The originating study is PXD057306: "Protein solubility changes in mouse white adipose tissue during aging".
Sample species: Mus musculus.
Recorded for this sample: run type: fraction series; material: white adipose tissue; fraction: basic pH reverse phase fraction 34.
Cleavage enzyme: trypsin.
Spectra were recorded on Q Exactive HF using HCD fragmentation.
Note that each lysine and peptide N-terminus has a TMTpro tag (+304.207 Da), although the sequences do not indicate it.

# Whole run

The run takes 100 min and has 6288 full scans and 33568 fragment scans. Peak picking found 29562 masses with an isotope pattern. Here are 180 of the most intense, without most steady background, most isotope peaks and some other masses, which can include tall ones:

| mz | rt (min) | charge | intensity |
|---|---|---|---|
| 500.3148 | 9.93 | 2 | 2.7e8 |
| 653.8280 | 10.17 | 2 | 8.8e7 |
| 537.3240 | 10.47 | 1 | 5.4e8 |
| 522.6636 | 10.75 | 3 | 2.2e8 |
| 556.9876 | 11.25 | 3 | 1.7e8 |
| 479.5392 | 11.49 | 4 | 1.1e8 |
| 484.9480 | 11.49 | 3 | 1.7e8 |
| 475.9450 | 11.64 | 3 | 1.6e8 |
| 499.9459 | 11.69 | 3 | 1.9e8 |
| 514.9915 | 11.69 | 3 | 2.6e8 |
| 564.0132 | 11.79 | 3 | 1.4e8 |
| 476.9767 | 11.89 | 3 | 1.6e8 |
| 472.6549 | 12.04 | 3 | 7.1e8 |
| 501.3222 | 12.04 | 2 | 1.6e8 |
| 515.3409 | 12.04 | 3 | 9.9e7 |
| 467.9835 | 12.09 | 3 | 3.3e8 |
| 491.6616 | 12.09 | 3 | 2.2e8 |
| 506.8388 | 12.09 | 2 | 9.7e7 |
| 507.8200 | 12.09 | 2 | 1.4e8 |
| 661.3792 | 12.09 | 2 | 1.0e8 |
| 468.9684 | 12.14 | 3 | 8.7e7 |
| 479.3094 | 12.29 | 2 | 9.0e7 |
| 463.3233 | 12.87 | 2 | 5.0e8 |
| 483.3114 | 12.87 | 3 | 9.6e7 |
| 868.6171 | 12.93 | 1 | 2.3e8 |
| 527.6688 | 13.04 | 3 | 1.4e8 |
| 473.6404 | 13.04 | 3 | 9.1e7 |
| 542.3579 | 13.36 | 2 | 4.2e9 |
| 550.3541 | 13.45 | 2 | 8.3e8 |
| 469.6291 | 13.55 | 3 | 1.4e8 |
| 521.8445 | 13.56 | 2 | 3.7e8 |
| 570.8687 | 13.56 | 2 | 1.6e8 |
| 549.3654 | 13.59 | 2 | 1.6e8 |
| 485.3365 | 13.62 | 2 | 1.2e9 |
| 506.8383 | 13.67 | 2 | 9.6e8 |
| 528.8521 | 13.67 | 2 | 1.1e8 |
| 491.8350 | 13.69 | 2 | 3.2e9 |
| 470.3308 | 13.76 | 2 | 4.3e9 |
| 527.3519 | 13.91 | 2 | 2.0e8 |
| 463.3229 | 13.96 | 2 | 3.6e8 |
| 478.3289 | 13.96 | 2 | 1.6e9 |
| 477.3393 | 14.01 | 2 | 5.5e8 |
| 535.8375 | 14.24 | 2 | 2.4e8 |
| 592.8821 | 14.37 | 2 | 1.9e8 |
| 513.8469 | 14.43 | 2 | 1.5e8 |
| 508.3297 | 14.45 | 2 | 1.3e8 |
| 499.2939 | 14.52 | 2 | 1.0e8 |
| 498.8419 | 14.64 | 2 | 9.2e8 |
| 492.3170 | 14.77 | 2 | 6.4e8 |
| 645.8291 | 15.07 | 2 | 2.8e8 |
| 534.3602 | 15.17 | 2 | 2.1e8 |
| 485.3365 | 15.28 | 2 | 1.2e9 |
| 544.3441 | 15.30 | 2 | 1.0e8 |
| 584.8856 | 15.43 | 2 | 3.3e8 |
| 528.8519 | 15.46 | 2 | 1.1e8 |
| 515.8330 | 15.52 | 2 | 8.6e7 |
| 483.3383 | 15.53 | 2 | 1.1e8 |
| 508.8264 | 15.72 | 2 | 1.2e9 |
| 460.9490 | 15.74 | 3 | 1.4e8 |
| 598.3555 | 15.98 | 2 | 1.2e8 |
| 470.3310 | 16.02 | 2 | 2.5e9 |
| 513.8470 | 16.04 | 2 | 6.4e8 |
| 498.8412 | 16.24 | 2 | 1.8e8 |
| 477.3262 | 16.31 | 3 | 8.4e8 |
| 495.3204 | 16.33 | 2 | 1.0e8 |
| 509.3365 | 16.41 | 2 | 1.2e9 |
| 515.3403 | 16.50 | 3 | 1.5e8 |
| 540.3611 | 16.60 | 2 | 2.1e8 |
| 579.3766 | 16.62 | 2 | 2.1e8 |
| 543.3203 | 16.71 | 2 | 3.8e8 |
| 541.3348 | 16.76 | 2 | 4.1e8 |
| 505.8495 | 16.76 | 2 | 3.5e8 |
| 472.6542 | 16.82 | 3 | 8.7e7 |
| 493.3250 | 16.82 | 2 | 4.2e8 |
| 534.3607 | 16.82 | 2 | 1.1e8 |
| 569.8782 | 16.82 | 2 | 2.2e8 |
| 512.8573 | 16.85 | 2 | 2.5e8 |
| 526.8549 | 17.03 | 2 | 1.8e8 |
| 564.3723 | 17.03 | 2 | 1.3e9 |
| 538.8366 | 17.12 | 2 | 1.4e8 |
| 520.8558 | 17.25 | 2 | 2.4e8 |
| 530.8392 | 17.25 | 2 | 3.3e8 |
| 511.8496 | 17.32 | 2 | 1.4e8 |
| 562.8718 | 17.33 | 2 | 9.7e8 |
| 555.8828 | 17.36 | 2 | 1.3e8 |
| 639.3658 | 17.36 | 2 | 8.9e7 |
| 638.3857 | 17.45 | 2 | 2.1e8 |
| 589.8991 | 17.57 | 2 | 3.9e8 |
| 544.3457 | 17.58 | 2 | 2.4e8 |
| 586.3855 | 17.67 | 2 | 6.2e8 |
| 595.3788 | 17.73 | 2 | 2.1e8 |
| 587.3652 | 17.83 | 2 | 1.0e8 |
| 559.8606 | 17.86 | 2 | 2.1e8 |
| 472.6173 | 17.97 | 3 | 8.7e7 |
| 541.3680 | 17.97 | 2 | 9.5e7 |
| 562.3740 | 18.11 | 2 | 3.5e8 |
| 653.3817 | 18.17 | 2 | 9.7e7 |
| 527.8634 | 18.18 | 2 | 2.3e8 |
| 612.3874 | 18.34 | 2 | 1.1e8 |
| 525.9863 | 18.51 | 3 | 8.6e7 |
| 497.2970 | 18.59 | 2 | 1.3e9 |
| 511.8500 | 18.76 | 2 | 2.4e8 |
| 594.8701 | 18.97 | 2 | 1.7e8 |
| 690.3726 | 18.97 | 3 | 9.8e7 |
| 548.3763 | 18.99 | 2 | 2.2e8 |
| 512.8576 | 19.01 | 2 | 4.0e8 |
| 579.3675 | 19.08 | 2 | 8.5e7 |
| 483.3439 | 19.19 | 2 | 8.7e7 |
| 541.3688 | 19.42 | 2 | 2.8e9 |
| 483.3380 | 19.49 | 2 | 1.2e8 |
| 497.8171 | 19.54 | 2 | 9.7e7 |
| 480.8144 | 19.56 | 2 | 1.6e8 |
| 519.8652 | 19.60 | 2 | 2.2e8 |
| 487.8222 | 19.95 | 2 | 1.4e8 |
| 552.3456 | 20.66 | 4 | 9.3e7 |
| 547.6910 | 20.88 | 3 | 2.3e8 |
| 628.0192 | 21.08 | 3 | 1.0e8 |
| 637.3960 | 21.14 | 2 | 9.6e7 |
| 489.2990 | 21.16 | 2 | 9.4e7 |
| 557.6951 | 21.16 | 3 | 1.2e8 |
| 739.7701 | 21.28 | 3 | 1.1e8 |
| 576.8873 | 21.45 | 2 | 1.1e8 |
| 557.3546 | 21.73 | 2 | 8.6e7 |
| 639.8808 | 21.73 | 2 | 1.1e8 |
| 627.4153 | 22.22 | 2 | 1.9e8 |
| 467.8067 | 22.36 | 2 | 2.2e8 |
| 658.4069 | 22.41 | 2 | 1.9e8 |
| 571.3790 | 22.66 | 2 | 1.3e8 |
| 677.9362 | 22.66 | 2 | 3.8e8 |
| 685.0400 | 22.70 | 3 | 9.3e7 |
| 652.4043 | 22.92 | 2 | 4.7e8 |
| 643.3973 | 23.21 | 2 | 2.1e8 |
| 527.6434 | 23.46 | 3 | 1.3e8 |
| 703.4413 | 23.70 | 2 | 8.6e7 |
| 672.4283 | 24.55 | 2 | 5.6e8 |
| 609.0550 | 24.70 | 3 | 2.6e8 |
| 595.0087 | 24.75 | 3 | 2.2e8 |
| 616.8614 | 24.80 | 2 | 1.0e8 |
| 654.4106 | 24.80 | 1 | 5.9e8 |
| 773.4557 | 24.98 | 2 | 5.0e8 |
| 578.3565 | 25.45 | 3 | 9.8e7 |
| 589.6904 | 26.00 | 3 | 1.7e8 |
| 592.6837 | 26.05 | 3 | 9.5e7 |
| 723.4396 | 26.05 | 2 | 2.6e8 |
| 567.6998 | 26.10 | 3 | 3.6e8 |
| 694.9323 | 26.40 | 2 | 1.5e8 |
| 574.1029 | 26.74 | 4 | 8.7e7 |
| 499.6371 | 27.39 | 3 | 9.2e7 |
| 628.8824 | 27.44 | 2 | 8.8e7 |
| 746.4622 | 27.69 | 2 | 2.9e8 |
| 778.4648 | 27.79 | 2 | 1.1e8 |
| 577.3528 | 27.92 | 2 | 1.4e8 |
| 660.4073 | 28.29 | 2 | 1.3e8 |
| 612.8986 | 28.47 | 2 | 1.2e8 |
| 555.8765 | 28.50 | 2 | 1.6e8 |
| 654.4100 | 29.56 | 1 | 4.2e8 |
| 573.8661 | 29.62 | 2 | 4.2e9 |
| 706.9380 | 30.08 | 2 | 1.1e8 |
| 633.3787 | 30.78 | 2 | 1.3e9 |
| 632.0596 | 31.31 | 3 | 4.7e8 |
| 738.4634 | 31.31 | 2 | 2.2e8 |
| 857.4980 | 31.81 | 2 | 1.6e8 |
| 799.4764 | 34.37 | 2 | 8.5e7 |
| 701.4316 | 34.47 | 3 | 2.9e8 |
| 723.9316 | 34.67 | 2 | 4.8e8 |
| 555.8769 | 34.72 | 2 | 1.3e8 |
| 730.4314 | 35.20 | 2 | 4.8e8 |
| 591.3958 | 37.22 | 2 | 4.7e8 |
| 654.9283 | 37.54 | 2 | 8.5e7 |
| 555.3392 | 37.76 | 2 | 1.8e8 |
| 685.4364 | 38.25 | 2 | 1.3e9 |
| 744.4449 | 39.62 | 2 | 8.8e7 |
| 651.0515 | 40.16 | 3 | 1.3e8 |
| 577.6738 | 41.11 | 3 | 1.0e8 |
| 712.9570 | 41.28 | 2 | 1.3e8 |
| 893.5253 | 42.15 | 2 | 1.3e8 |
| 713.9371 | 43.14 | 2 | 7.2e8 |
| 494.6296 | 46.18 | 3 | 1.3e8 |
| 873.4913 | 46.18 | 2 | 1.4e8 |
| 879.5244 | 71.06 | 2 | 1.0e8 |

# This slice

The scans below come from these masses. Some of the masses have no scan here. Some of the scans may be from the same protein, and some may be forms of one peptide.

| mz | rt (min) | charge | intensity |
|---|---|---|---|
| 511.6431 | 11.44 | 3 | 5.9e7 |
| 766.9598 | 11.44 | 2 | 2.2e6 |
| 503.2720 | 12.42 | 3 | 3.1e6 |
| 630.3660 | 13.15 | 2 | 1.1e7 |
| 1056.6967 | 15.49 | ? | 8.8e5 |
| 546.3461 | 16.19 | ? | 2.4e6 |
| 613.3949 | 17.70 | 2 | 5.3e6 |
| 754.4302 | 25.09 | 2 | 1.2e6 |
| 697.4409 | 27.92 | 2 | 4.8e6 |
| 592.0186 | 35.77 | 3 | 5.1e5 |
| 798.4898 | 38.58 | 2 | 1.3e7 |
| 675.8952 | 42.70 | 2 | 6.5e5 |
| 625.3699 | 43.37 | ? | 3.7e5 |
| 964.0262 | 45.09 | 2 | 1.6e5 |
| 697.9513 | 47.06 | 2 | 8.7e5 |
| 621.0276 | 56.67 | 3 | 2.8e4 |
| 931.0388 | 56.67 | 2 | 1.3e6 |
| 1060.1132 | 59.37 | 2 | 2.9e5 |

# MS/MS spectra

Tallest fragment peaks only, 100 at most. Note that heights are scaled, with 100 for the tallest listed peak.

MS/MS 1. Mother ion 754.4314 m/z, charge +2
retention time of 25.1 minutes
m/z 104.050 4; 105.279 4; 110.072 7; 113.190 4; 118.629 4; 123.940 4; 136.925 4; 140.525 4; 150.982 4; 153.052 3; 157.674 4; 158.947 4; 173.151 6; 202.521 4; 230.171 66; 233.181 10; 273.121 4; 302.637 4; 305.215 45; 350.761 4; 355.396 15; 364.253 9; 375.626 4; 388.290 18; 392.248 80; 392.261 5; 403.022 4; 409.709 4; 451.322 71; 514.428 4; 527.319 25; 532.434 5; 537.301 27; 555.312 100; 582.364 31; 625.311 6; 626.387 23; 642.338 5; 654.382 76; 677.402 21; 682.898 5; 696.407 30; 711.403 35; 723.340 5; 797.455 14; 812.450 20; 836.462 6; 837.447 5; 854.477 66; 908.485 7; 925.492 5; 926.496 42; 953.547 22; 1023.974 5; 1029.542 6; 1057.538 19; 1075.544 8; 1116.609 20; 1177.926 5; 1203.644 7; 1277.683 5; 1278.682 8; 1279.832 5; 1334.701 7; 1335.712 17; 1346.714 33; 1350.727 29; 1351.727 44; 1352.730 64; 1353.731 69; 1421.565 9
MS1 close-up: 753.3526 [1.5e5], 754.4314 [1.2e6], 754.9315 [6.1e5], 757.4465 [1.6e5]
Candidate: SYVGTNMK (0.99)
From: Golgi-specific brefeldin A-resistance guanine nucleotide exchange factor 1 (Gbf1, Q6DFZ1)
Peak annotations:
451.322 y1
582.364 y2
696.407 y3
797.455 y4
854.477 y5
953.547 y6
1116.609 y7
392.248 b1
555.312 b2
654.382 b3
711.403 b4
812.450 b5
926.496 b6
1057.538 b7
836.462 y5-H2O
837.447 y5-NH3
537.301 b2-H2O
908.485 b6-H2O
364.253 a1
527.319 a2
626.387 a3
1029.542 a7
273.121 int GTN
305.215 tag ion

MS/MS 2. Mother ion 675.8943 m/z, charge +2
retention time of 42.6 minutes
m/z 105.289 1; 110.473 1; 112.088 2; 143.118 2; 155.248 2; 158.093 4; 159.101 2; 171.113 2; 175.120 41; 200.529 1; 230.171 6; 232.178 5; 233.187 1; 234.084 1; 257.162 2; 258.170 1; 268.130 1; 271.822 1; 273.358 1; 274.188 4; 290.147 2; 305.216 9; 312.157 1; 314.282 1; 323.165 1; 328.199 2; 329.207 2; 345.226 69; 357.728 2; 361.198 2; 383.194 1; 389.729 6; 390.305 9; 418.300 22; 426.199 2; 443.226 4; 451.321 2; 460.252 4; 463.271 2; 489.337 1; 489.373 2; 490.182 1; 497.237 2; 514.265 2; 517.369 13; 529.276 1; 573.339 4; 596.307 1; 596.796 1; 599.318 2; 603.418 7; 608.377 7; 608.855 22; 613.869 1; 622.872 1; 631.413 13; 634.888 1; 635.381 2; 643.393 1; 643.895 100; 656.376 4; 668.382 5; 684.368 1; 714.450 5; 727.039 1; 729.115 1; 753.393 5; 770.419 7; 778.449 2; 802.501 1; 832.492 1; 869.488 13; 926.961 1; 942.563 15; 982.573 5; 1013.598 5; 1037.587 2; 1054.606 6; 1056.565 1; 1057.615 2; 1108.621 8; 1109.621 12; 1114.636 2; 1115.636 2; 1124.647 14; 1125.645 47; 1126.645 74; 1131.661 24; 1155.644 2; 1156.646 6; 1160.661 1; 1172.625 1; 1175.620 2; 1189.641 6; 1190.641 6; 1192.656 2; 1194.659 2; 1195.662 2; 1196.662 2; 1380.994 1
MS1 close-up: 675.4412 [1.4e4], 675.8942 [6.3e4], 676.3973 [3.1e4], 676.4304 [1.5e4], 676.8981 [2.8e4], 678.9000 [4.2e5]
Candidate: LVNM[+15.9949]LDAVR (0.99)
From: Caveolae-associated protein 2 (Cavin2, Q63918)
Peak annotations:
175.120 y1
274.188 y2
345.226 y3
460.252 y4
573.339 y5
418.300 b1
517.369 b2
631.413 b3
778.449 b4
158.093 y1-NH3
257.162 y2-NH3
328.199 y3-NH3
443.226 y4-NH3
656.376 y6-CH4SO
770.419 y7-CH4SO
869.488 y8-CH4SO
714.450 b4-CH4SO
942.563 b6-CH4SO
1013.598 b7-CH4SO
390.305 a1
489.373 a2
603.418 a3
643.895 p-CH4SO²⁺
112.088 R-NH3 immonium
305.216 tag ion

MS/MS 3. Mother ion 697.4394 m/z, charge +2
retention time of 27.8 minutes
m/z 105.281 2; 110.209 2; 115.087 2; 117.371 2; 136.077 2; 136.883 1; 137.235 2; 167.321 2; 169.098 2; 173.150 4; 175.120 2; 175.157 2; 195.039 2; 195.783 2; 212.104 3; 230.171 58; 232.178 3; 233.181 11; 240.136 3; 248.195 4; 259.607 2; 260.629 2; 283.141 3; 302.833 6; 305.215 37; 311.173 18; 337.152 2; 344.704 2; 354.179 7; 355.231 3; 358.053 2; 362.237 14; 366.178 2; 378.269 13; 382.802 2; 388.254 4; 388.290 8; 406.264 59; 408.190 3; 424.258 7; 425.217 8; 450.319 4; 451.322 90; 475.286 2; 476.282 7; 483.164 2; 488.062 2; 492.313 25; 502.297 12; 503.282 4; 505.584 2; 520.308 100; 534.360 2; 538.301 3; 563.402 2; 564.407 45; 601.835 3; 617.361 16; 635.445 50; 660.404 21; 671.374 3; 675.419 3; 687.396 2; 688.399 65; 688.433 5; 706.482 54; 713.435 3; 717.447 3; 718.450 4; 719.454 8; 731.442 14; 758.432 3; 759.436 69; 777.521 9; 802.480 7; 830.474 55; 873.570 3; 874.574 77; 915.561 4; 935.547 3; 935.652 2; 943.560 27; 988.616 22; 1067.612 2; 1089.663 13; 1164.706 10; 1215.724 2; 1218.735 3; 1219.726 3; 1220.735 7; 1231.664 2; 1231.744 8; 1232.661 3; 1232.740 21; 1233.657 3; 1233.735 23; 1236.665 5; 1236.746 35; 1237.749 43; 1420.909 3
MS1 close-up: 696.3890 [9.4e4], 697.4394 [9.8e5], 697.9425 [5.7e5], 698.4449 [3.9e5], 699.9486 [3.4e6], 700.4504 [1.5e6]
Candidate: TNPAAALK (0.99)
From: Protein phosphatase 1F (Ppm1f, Q8CGA0)
Peak annotations:
451.322 y1
564.407 y2
635.445 y3
706.482 y4
777.521 y5
874.574 y6
988.616 y7
406.264 b1
520.308 b2
617.361 b3
688.399 b4
759.436 b5
830.474 b6
943.560 b7
502.297 b2-H2O
503.282 b2-NH3
671.374 b4-NH3
378.269 a1
492.313 a2
660.404 a4
731.442 a5
802.480 a6
915.561 a7
688.433 p-H2O²⁺
169.098 int PA
212.104 int NP
240.136 int PAA
283.141 int NPA
311.173 int PAAA
354.179 int NPAA
424.258 int PAAAL
305.215 tag ion

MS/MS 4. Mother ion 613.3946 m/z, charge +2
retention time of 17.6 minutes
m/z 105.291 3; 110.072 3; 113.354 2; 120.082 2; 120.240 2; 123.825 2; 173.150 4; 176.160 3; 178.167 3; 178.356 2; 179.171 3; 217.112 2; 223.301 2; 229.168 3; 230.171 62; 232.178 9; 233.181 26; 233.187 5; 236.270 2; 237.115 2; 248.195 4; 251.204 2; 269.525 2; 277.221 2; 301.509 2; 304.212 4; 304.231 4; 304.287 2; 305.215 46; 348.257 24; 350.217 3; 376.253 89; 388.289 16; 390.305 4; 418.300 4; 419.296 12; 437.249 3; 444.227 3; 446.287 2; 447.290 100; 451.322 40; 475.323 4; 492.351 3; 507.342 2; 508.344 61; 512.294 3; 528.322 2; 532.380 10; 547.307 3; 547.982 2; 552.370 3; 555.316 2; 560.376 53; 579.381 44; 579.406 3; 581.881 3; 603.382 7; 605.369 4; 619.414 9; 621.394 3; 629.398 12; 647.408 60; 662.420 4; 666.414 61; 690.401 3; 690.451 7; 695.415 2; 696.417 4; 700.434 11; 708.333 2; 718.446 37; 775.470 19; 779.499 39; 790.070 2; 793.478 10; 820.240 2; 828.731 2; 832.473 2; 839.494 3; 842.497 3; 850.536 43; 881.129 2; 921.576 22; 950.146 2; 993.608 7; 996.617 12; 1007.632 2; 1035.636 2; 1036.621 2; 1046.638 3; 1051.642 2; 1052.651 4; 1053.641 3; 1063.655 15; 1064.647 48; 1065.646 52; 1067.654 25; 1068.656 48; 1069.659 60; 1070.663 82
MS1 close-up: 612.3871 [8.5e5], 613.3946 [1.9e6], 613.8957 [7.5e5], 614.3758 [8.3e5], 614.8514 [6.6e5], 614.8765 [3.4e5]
Candidate: AALSAGK (0.99)
From: 3-ketoacyl-CoA thiolase, mitochondrial (Acaa2, Q8BWT1) (or a close relative)
Peak annotations:
451.322 y1
508.344 y2
579.381 y3
666.414 y4
779.499 y5
850.536 y6
376.253 b1
447.290 b2
560.376 b3
647.408 b4
718.446 b5
775.470 b6
629.398 b4-H2O
700.434 b5-H2O
348.257 a1
419.296 a2
532.380 a3
619.414 a4
690.451 a5
305.215 tag ion

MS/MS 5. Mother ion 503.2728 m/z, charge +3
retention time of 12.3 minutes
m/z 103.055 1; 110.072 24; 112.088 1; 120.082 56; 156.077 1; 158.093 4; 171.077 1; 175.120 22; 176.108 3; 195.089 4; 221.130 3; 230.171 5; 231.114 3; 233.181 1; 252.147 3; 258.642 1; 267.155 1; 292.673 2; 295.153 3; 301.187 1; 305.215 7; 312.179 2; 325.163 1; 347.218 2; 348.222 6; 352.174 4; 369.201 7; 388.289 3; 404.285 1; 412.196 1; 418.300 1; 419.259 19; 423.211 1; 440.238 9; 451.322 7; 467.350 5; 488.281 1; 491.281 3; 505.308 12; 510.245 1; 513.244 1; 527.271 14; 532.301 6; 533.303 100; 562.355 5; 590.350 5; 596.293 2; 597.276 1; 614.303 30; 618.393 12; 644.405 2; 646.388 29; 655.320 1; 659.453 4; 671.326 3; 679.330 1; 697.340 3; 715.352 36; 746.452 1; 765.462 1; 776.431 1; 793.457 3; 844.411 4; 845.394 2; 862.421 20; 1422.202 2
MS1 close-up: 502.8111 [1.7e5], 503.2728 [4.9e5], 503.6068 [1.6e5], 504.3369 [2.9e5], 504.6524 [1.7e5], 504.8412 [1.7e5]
Candidate: NNLFTSSAGHR (0.99)
From: Collagen alpha-3(VI) chain (Col6a3, E9PWQ3)
Peak annotations:
175.120 y1
312.179 y2
369.201 y3
440.238 y4
527.271 y5
614.303 y6
715.352 y7
862.421 y8
419.259 b1
533.303 b2
646.388 b3
793.457 b4
158.093 y1-NH3
295.153 y2-NH3
352.174 y3-NH3
423.211 y4-NH3
510.245 y5-NH3
596.293 y6-H2O
597.276 y6-NH3
697.340 y7-H2O
844.411 y8-H2O
845.394 y8-NH3
776.431 b4-NH3
505.308 a2
618.393 a3
765.462 a4
195.089 int GH
110.072 H immonium
112.088 R-NH3 immonium
120.082 F immonium
305.215 tag ion

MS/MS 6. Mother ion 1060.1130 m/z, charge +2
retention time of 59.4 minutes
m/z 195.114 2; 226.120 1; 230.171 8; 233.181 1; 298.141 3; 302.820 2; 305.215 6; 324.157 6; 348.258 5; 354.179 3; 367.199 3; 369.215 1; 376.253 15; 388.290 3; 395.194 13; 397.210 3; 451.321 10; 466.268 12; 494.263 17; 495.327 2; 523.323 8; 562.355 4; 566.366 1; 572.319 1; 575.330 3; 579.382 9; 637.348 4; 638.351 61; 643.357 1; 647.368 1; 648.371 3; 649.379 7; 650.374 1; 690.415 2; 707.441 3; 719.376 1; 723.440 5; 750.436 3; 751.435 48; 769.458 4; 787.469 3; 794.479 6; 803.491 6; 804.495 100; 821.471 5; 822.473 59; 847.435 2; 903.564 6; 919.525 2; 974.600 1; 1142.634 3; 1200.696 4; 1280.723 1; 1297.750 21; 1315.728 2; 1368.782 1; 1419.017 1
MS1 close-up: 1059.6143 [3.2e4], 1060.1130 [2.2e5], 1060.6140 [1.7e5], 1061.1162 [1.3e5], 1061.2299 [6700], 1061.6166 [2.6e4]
Candidate: AFDLAPPEAVPQQK (0.99)
From: Phosphopentomutase (Pgm2, Q7TSV4)
Peak annotations:
451.321 y1
579.382 y2
707.441 y3
804.495 y4
903.564 y5
974.600 y6
1200.696 y8
1297.750 y9
649.379 y9²⁺
1368.782 y10
376.253 b1
523.323 b2
638.351 b3
751.435 b4
822.473 b5
919.525 b6
1315.728 b10
562.355 y2-NH3
690.415 y3-NH3
787.469 y4-NH3
1280.723 y9-NH3
348.258 a1
495.327 a2
723.440 a4
794.479 a5
195.114 int PP
226.120 int PQ
298.141 int PEA
324.157 int PPE
354.179 int PQQ
395.194 int APPE
397.210 int DLAP
494.263 int PPEAV
305.215 tag ion

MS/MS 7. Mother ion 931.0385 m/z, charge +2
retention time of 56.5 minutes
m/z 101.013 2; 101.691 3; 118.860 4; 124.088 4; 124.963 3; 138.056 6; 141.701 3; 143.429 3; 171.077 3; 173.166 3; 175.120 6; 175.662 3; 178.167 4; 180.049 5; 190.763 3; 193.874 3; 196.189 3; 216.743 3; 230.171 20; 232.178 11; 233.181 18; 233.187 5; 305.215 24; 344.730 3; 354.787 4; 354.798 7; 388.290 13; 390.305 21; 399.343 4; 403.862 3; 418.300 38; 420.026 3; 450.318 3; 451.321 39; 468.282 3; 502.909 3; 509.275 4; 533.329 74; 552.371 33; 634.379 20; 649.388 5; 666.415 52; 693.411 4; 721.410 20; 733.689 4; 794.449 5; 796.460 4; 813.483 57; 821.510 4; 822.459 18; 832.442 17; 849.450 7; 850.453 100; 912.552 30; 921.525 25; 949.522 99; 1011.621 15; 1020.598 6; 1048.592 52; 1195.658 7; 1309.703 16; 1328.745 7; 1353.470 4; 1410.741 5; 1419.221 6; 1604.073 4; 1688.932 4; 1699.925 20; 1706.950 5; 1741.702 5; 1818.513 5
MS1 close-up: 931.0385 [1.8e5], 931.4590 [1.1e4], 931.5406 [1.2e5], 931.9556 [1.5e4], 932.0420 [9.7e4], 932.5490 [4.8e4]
Candidate: LDTSEVVFNTK (0.99)
From: Galectin (Lgals7, Q9CRB1)
Peak annotations:
451.321 y1
552.371 y2
666.415 y3
813.483 y4
912.552 y5
1011.621 y6
1328.745 y9
418.300 b1
533.329 b2
634.379 b3
721.410 b4
850.453 b5
949.522 b6
1048.592 b7
1195.658 b8
1309.703 b9
1410.741 b10
649.388 y3-NH3
796.460 y4-NH3
832.442 b5-H2O
390.305 a1
693.411 a4
822.459 a5
921.525 a6
1020.598 a7
305.215 tag ion

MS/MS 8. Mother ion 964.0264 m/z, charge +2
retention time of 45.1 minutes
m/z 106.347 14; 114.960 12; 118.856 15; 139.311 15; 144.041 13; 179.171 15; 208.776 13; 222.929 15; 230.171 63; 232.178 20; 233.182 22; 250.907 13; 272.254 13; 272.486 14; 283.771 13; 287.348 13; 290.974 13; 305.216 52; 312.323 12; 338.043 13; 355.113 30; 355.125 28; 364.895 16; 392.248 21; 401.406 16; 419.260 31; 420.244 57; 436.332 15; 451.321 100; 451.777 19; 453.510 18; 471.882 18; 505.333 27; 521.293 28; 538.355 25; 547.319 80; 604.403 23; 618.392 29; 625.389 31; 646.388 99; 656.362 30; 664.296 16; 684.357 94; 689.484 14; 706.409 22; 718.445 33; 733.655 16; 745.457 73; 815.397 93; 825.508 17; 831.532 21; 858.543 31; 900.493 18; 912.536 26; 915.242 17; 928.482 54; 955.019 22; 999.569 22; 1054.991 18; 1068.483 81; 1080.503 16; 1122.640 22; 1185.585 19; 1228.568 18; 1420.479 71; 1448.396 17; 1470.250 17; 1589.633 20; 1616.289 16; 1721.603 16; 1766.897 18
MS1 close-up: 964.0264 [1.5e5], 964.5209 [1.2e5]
Candidate: DTYMLSSTVSSK (0.99)
From: Phosphopentomutase (Pgm2, Q7TSV4)
Peak annotations:
451.321 y1
538.355 y2
625.389 y3
825.508 y5
912.536 y6
999.569 y7
420.244 b1
521.293 b2
684.357 b3
815.397 b4
928.482 b5
1185.585 b8-H2O
392.248 a1
656.362 a3
900.493 a5
955.019 p-H2O²⁺
305.216 tag ion

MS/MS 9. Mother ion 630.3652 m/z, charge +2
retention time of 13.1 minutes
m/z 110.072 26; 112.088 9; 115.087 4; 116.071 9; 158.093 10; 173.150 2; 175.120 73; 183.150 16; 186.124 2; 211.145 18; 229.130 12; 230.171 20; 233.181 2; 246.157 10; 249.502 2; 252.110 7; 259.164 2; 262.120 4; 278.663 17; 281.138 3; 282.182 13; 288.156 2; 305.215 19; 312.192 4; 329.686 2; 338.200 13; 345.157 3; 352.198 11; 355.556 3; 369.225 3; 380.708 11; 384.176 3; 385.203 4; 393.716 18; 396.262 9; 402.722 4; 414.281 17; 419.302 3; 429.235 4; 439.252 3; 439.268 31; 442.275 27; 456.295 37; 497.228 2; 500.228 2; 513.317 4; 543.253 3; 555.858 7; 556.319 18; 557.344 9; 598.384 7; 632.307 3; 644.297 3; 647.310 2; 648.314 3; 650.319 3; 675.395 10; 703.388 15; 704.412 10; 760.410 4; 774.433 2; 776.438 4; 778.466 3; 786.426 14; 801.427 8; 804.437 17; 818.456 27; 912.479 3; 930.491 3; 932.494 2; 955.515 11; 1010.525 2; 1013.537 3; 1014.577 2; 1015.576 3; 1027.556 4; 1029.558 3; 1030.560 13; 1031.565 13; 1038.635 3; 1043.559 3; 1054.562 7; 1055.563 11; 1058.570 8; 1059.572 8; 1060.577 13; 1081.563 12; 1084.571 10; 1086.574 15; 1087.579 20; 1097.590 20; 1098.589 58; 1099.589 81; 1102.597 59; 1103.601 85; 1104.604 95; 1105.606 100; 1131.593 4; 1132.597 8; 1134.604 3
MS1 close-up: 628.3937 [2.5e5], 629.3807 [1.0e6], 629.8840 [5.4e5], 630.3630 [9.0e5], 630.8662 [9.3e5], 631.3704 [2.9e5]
Candidate: HNFTPLAR (0.99)
From: 3-ketoacyl-CoA thiolase, mitochondrial (Acaa2, Q8BWT1)
Peak annotations:
175.120 y1
246.157 y2
456.295 y4
557.344 y5
704.412 y6
818.456 y7
442.275 b1
556.319 b2
703.388 b3
804.437 b4
402.722 b4²⁺
1014.577 b6
158.093 y1-NH3
229.130 y2-NH3
439.268 y4-NH3
801.427 y7-NH3
786.426 b4-H2O
393.716 b4-H2O²⁺
414.281 a1
675.395 a3
776.438 a4
282.182 int PLA
312.192 int TPL
110.072 H immonium
112.088 R-NH3 immonium
305.215 tag ion
1015.576 b6 M+1

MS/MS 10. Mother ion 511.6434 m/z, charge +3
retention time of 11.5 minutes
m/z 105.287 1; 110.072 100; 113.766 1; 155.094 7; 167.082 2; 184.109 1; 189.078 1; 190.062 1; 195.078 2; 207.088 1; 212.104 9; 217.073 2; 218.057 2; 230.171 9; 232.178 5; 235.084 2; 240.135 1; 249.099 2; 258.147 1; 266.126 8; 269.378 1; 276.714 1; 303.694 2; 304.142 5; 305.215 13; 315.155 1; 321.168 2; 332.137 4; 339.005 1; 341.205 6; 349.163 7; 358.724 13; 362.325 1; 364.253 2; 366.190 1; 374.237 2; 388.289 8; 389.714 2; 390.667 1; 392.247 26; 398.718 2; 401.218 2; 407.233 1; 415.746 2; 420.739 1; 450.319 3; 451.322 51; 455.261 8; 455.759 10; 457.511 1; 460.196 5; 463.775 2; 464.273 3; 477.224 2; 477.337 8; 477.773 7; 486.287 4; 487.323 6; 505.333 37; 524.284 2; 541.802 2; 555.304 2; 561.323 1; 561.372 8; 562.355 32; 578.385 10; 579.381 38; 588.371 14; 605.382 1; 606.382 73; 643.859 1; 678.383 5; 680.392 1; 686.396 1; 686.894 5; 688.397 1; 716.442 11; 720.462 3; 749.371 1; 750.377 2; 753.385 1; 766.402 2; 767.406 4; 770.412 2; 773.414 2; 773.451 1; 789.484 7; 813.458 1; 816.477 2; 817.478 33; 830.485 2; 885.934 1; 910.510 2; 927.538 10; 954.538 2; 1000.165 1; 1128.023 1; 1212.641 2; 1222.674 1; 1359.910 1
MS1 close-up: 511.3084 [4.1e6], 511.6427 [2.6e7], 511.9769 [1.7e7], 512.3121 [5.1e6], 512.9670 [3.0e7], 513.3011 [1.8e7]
Candidate: SLTPNHQK (0.99)
From: Caveolae-associated protein 2 (Cavin2, Q63918)
Peak annotations:
451.322 y1
579.381 y2
716.442 y3
358.724 y3²⁺
830.485 y4
415.746 y4²⁺
927.538 y5
464.273 y5²⁺
392.247 b1
505.333 b2
606.382 b3
817.478 b5
954.538 b6
477.773 b6²⁺
541.802 b7²⁺
561.372 y2-H2O
562.355 y2-NH3
813.458 y4-NH3
407.233 y4-NH3²⁺
910.510 y5-NH3
455.759 y5-NH3²⁺
487.323 b2-H2O
588.371 b3-H2O
364.253 a1
477.337 a2
578.385 a3
789.484 a5
184.109 int PN-CO
212.104 int PN
266.126 int HQ
349.163 int PNH
477.224 int PNHQ
110.072 H immonium
305.215 tag ion

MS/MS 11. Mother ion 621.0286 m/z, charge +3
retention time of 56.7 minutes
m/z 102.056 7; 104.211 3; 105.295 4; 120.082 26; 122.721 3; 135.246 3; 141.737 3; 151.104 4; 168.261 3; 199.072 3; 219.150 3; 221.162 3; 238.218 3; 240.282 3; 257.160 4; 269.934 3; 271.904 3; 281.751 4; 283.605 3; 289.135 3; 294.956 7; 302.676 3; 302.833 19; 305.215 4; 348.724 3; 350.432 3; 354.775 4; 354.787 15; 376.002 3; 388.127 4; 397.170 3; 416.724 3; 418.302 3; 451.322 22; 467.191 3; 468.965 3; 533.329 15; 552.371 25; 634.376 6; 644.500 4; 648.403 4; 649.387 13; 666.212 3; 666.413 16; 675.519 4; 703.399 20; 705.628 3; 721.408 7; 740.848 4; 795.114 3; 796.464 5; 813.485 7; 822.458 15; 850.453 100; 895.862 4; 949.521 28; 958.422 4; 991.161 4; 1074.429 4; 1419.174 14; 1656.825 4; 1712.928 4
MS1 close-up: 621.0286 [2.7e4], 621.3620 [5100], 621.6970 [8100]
Same neutral mass as scan 7, in a different charge state and at about the same time. The peaks in common include that scan's b3, b4, b5, b6, y1, y2, y3 and y4.
Candidate: LDTSEVVFNTK (0.99)
From: Galectin (Lgals7, Q9CRB1)
Peak annotations:
451.322 y1
552.371 y2
666.413 y3
813.485 y4
418.302 b1
533.329 b2
634.376 b3
721.408 b4
850.453 b5
949.521 b6
648.403 y3-H2O
649.387 y3-NH3
796.464 y4-NH3
703.399 b4-H2O
822.458 a5
102.056 E immonium
120.082 F immonium
305.215 tag ion

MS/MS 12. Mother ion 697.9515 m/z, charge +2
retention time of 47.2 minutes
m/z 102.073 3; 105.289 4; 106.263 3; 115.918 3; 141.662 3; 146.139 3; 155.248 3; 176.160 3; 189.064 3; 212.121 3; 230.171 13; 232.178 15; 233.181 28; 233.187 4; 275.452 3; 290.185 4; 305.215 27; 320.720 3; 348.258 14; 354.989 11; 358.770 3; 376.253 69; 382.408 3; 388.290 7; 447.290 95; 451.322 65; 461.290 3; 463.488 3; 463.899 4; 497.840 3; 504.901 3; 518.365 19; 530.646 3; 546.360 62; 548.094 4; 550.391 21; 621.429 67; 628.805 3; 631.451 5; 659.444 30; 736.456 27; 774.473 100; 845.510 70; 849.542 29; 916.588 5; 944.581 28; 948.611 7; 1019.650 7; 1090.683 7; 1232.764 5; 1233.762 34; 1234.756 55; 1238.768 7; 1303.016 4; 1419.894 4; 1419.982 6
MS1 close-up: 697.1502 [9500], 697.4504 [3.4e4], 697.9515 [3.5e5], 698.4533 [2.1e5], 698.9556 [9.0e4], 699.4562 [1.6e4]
Candidate: AAVLDAVK (0.99)
From: Collagen alpha-3(VI) chain (Col6a3, E9PWQ3)
Peak annotations:
451.322 y1
550.391 y2
621.429 y3
736.456 y4
849.542 y5
948.611 y6
1019.650 y7
376.253 b1
447.290 b2
546.360 b3
659.444 b4
774.473 b5
845.510 b6
944.581 b7
348.258 a1
518.365 a3
631.451 a4
916.588 a7
305.215 tag ion

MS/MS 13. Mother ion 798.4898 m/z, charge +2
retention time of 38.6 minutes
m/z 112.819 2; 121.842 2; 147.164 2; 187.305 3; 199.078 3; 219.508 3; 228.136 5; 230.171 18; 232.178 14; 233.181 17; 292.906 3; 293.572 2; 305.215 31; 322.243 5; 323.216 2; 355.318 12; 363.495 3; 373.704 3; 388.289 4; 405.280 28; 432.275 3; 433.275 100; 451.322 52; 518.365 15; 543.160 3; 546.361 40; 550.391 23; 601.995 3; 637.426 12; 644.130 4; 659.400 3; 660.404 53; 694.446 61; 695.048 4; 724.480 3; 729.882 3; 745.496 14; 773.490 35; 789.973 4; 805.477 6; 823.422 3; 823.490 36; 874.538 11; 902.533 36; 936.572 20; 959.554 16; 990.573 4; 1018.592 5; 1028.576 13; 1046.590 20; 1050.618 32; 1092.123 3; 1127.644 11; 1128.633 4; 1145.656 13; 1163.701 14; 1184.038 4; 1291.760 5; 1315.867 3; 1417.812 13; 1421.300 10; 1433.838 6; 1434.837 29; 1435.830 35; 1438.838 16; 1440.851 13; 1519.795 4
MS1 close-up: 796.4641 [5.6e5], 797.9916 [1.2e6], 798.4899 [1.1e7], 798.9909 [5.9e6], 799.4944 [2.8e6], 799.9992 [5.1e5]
Candidate: QINLEGSVK (0.99)
From: Caveolae-associated protein 2 (Cavin2, Q63918)
Peak annotations:
451.322 y1
550.391 y2
637.426 y3
694.446 y4
823.490 y5
936.572 y6
1050.618 y7
1163.701 y8
433.275 b1
546.361 b2
660.404 b3
773.490 b4
902.533 b5
959.554 b6
1046.590 b7
1145.656 b8
805.477 y5-H2O
1028.576 b7-H2O
1127.644 b8-H2O
1128.633 b8-NH3
405.280 a1
518.365 a2
745.496 a4
874.538 a5
1018.592 a7
789.973 p-NH3²⁺
228.136 int IN
305.215 tag ion

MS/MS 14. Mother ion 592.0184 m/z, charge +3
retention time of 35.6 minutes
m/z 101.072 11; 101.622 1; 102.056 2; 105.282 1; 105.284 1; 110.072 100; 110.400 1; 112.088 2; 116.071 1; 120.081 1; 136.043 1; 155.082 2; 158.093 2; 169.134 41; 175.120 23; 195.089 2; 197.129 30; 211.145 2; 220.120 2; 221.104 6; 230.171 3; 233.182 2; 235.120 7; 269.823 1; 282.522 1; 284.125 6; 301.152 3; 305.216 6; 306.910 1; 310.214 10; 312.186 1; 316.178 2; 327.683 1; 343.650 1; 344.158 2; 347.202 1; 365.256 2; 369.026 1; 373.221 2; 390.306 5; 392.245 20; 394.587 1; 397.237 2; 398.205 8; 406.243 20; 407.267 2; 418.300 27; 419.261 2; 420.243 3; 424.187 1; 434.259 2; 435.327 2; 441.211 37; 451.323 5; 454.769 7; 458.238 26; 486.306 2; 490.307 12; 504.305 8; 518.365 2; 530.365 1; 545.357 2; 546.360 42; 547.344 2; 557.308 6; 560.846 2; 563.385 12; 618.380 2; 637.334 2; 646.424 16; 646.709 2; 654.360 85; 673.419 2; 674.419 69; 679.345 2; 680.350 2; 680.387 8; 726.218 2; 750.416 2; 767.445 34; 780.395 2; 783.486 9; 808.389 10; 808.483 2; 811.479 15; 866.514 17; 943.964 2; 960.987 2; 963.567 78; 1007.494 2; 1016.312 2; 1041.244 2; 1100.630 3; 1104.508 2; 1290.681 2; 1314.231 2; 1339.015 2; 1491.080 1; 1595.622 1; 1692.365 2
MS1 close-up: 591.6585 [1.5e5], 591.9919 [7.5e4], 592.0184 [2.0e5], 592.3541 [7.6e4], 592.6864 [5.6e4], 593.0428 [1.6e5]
Candidate: LQQHPVLPVPGER (0.99)
From: Methionine--tRNA ligase, cytoplasmic (Mars1, Q68FL6)
Peak annotations:
175.120 y1
458.238 y4
557.308 y5
654.360 y6
327.683 y6²⁺
767.445 y7
866.514 y8
963.567 y9
1100.630 y10
418.300 b1
546.360 b2
674.419 b3
811.479 b4
406.243 b4²⁺
454.769 b5²⁺
504.305 b6²⁺
560.846 b7²⁺
158.093 y1-NH3
344.158 y3-NH3
441.211 y4-NH3
637.334 y6-NH3
750.416 y7-NH3
397.237 b4-H2O²⁺
390.306 a1
518.365 a2
646.424 a3
783.486 a4
155.082 int PG
169.134 int PV-CO
197.129 int PV
211.145 int LP
235.120 int HP
284.125 int PGE
310.214 int PVL
407.267 int PVLP
101.072 Q immonium
102.056 E immonium
110.072 H immonium
112.088 R-NH3 immonium
305.216 tag ion

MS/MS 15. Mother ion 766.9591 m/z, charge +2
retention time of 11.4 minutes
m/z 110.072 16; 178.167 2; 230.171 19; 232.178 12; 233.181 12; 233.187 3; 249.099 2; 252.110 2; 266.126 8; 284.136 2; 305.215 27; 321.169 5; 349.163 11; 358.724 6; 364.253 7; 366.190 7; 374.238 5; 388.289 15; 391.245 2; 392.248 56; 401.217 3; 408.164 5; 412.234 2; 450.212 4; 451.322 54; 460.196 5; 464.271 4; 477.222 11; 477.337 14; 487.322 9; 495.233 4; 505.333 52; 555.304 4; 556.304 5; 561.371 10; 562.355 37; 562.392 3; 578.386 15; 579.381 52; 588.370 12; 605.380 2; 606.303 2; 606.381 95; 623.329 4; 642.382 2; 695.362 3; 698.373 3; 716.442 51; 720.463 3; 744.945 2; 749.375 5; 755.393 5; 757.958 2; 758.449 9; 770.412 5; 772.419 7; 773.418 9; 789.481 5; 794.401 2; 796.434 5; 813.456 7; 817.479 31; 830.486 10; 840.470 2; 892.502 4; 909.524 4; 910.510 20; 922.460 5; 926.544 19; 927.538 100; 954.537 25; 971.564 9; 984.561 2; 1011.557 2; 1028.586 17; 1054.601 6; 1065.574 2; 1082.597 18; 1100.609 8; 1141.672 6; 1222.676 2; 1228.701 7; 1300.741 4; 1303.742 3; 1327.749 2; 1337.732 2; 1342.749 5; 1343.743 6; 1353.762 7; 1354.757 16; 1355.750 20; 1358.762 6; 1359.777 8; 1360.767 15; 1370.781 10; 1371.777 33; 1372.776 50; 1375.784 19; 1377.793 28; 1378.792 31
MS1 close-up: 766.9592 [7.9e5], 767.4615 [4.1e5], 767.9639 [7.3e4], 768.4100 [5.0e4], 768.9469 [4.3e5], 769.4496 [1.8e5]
Same neutral mass as scan 10, in a different charge state and at about the same time. The peaks in common include that scan's b5, b6, y1, y2, y3, y4, y5 and y5²⁺.
Candidate: SLTPNHQK (0.99)
From: Caveolae-associated protein 2 (Cavin2, Q63918)
Peak annotations:
451.322 y1
579.381 y2
716.442 y3
830.486 y4
927.538 y5
464.271 y5²⁺
1028.586 y6
1141.672 y7
392.248 b1
505.333 b2
606.381 b3
817.479 b5
954.537 b6
1082.597 b7
561.371 y2-H2O
562.355 y2-NH3
813.456 y4-NH3
910.510 y5-NH3
1011.557 y6-NH3
487.322 b2-H2O
588.370 b3-H2O
1065.574 b7-NH3
364.253 a1
477.337 a2
578.386 a3
789.481 a5
926.544 a6
1054.601 a7
757.958 p-H2O²⁺
758.449 p-NH3²⁺
252.110 int NH
266.126 int HQ
349.163 int PNH
450.212 int TPNH
477.222 int PNHQ
110.072 H immonium
305.215 tag ion

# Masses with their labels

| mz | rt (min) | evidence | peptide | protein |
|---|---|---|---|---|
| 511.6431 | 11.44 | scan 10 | SLTPNHQK | Cavin2 |
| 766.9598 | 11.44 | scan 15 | SLTPNHQK | Cavin2 |
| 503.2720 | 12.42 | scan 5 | NNLFTSSAGHR | Col6a3 |
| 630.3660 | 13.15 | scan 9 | HNFTPLAR | Acaa2 |
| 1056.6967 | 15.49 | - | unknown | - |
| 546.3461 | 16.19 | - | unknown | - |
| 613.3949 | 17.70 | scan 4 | AALSAGK | Acaa2 (or a close relative) |
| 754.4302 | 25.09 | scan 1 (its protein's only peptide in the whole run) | SYVGTNMK | Gbf1 (rests on one peptide) |
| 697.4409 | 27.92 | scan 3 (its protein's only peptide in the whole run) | TNPAAALK | Ppm1f (rests on one peptide) |
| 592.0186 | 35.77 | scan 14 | LQQHPVLPVPGER | Mars1 |
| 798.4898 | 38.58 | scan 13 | QINLEGSVK | Cavin2 |
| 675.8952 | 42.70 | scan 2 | LVNM[+15.9949]LDAVR | Cavin2 |
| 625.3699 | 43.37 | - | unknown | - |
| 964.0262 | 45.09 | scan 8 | DTYMLSSTVSSK | Pgm2 |
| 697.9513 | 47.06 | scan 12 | AAVLDAVK | Col6a3 |
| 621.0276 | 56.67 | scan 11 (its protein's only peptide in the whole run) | LDTSEVVFNTK | Lgals7 (rests on one peptide) |
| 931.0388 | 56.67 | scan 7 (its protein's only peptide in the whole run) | LDTSEVVFNTK | Lgals7 (rests on one peptide) |
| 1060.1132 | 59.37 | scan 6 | AFDLAPPEAVPQQK | Pgm2 |

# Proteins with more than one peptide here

- Scans 2, 10, 13 and 15: 3 peptides of Caveolae-associated protein 2 (Cavin2, Q63918). These scans cover residues 65-73, 83-91 and 274-281 of its 418 residues.
- Scans 4 and 9: 2 peptides of 3-ketoacyl-CoA thiolase, mitochondrial (Acaa2, Q8BWT1). These scans cover residues 39-45 and 271-278 of its 397 residues. 1 of the peptides could also come from a close relative.
- Scans 5 and 12: 2 peptides of Collagen alpha-3(VI) chain (Col6a3, E9PWQ3). These scans cover residues 302-309 and 533-543 of its 3284 residues.
- Scans 6 and 8: 2 peptides of Phosphopentomutase (Pgm2, Q7TSV4). These scans cover residues 277-290 and 379-390 of its 620 residues.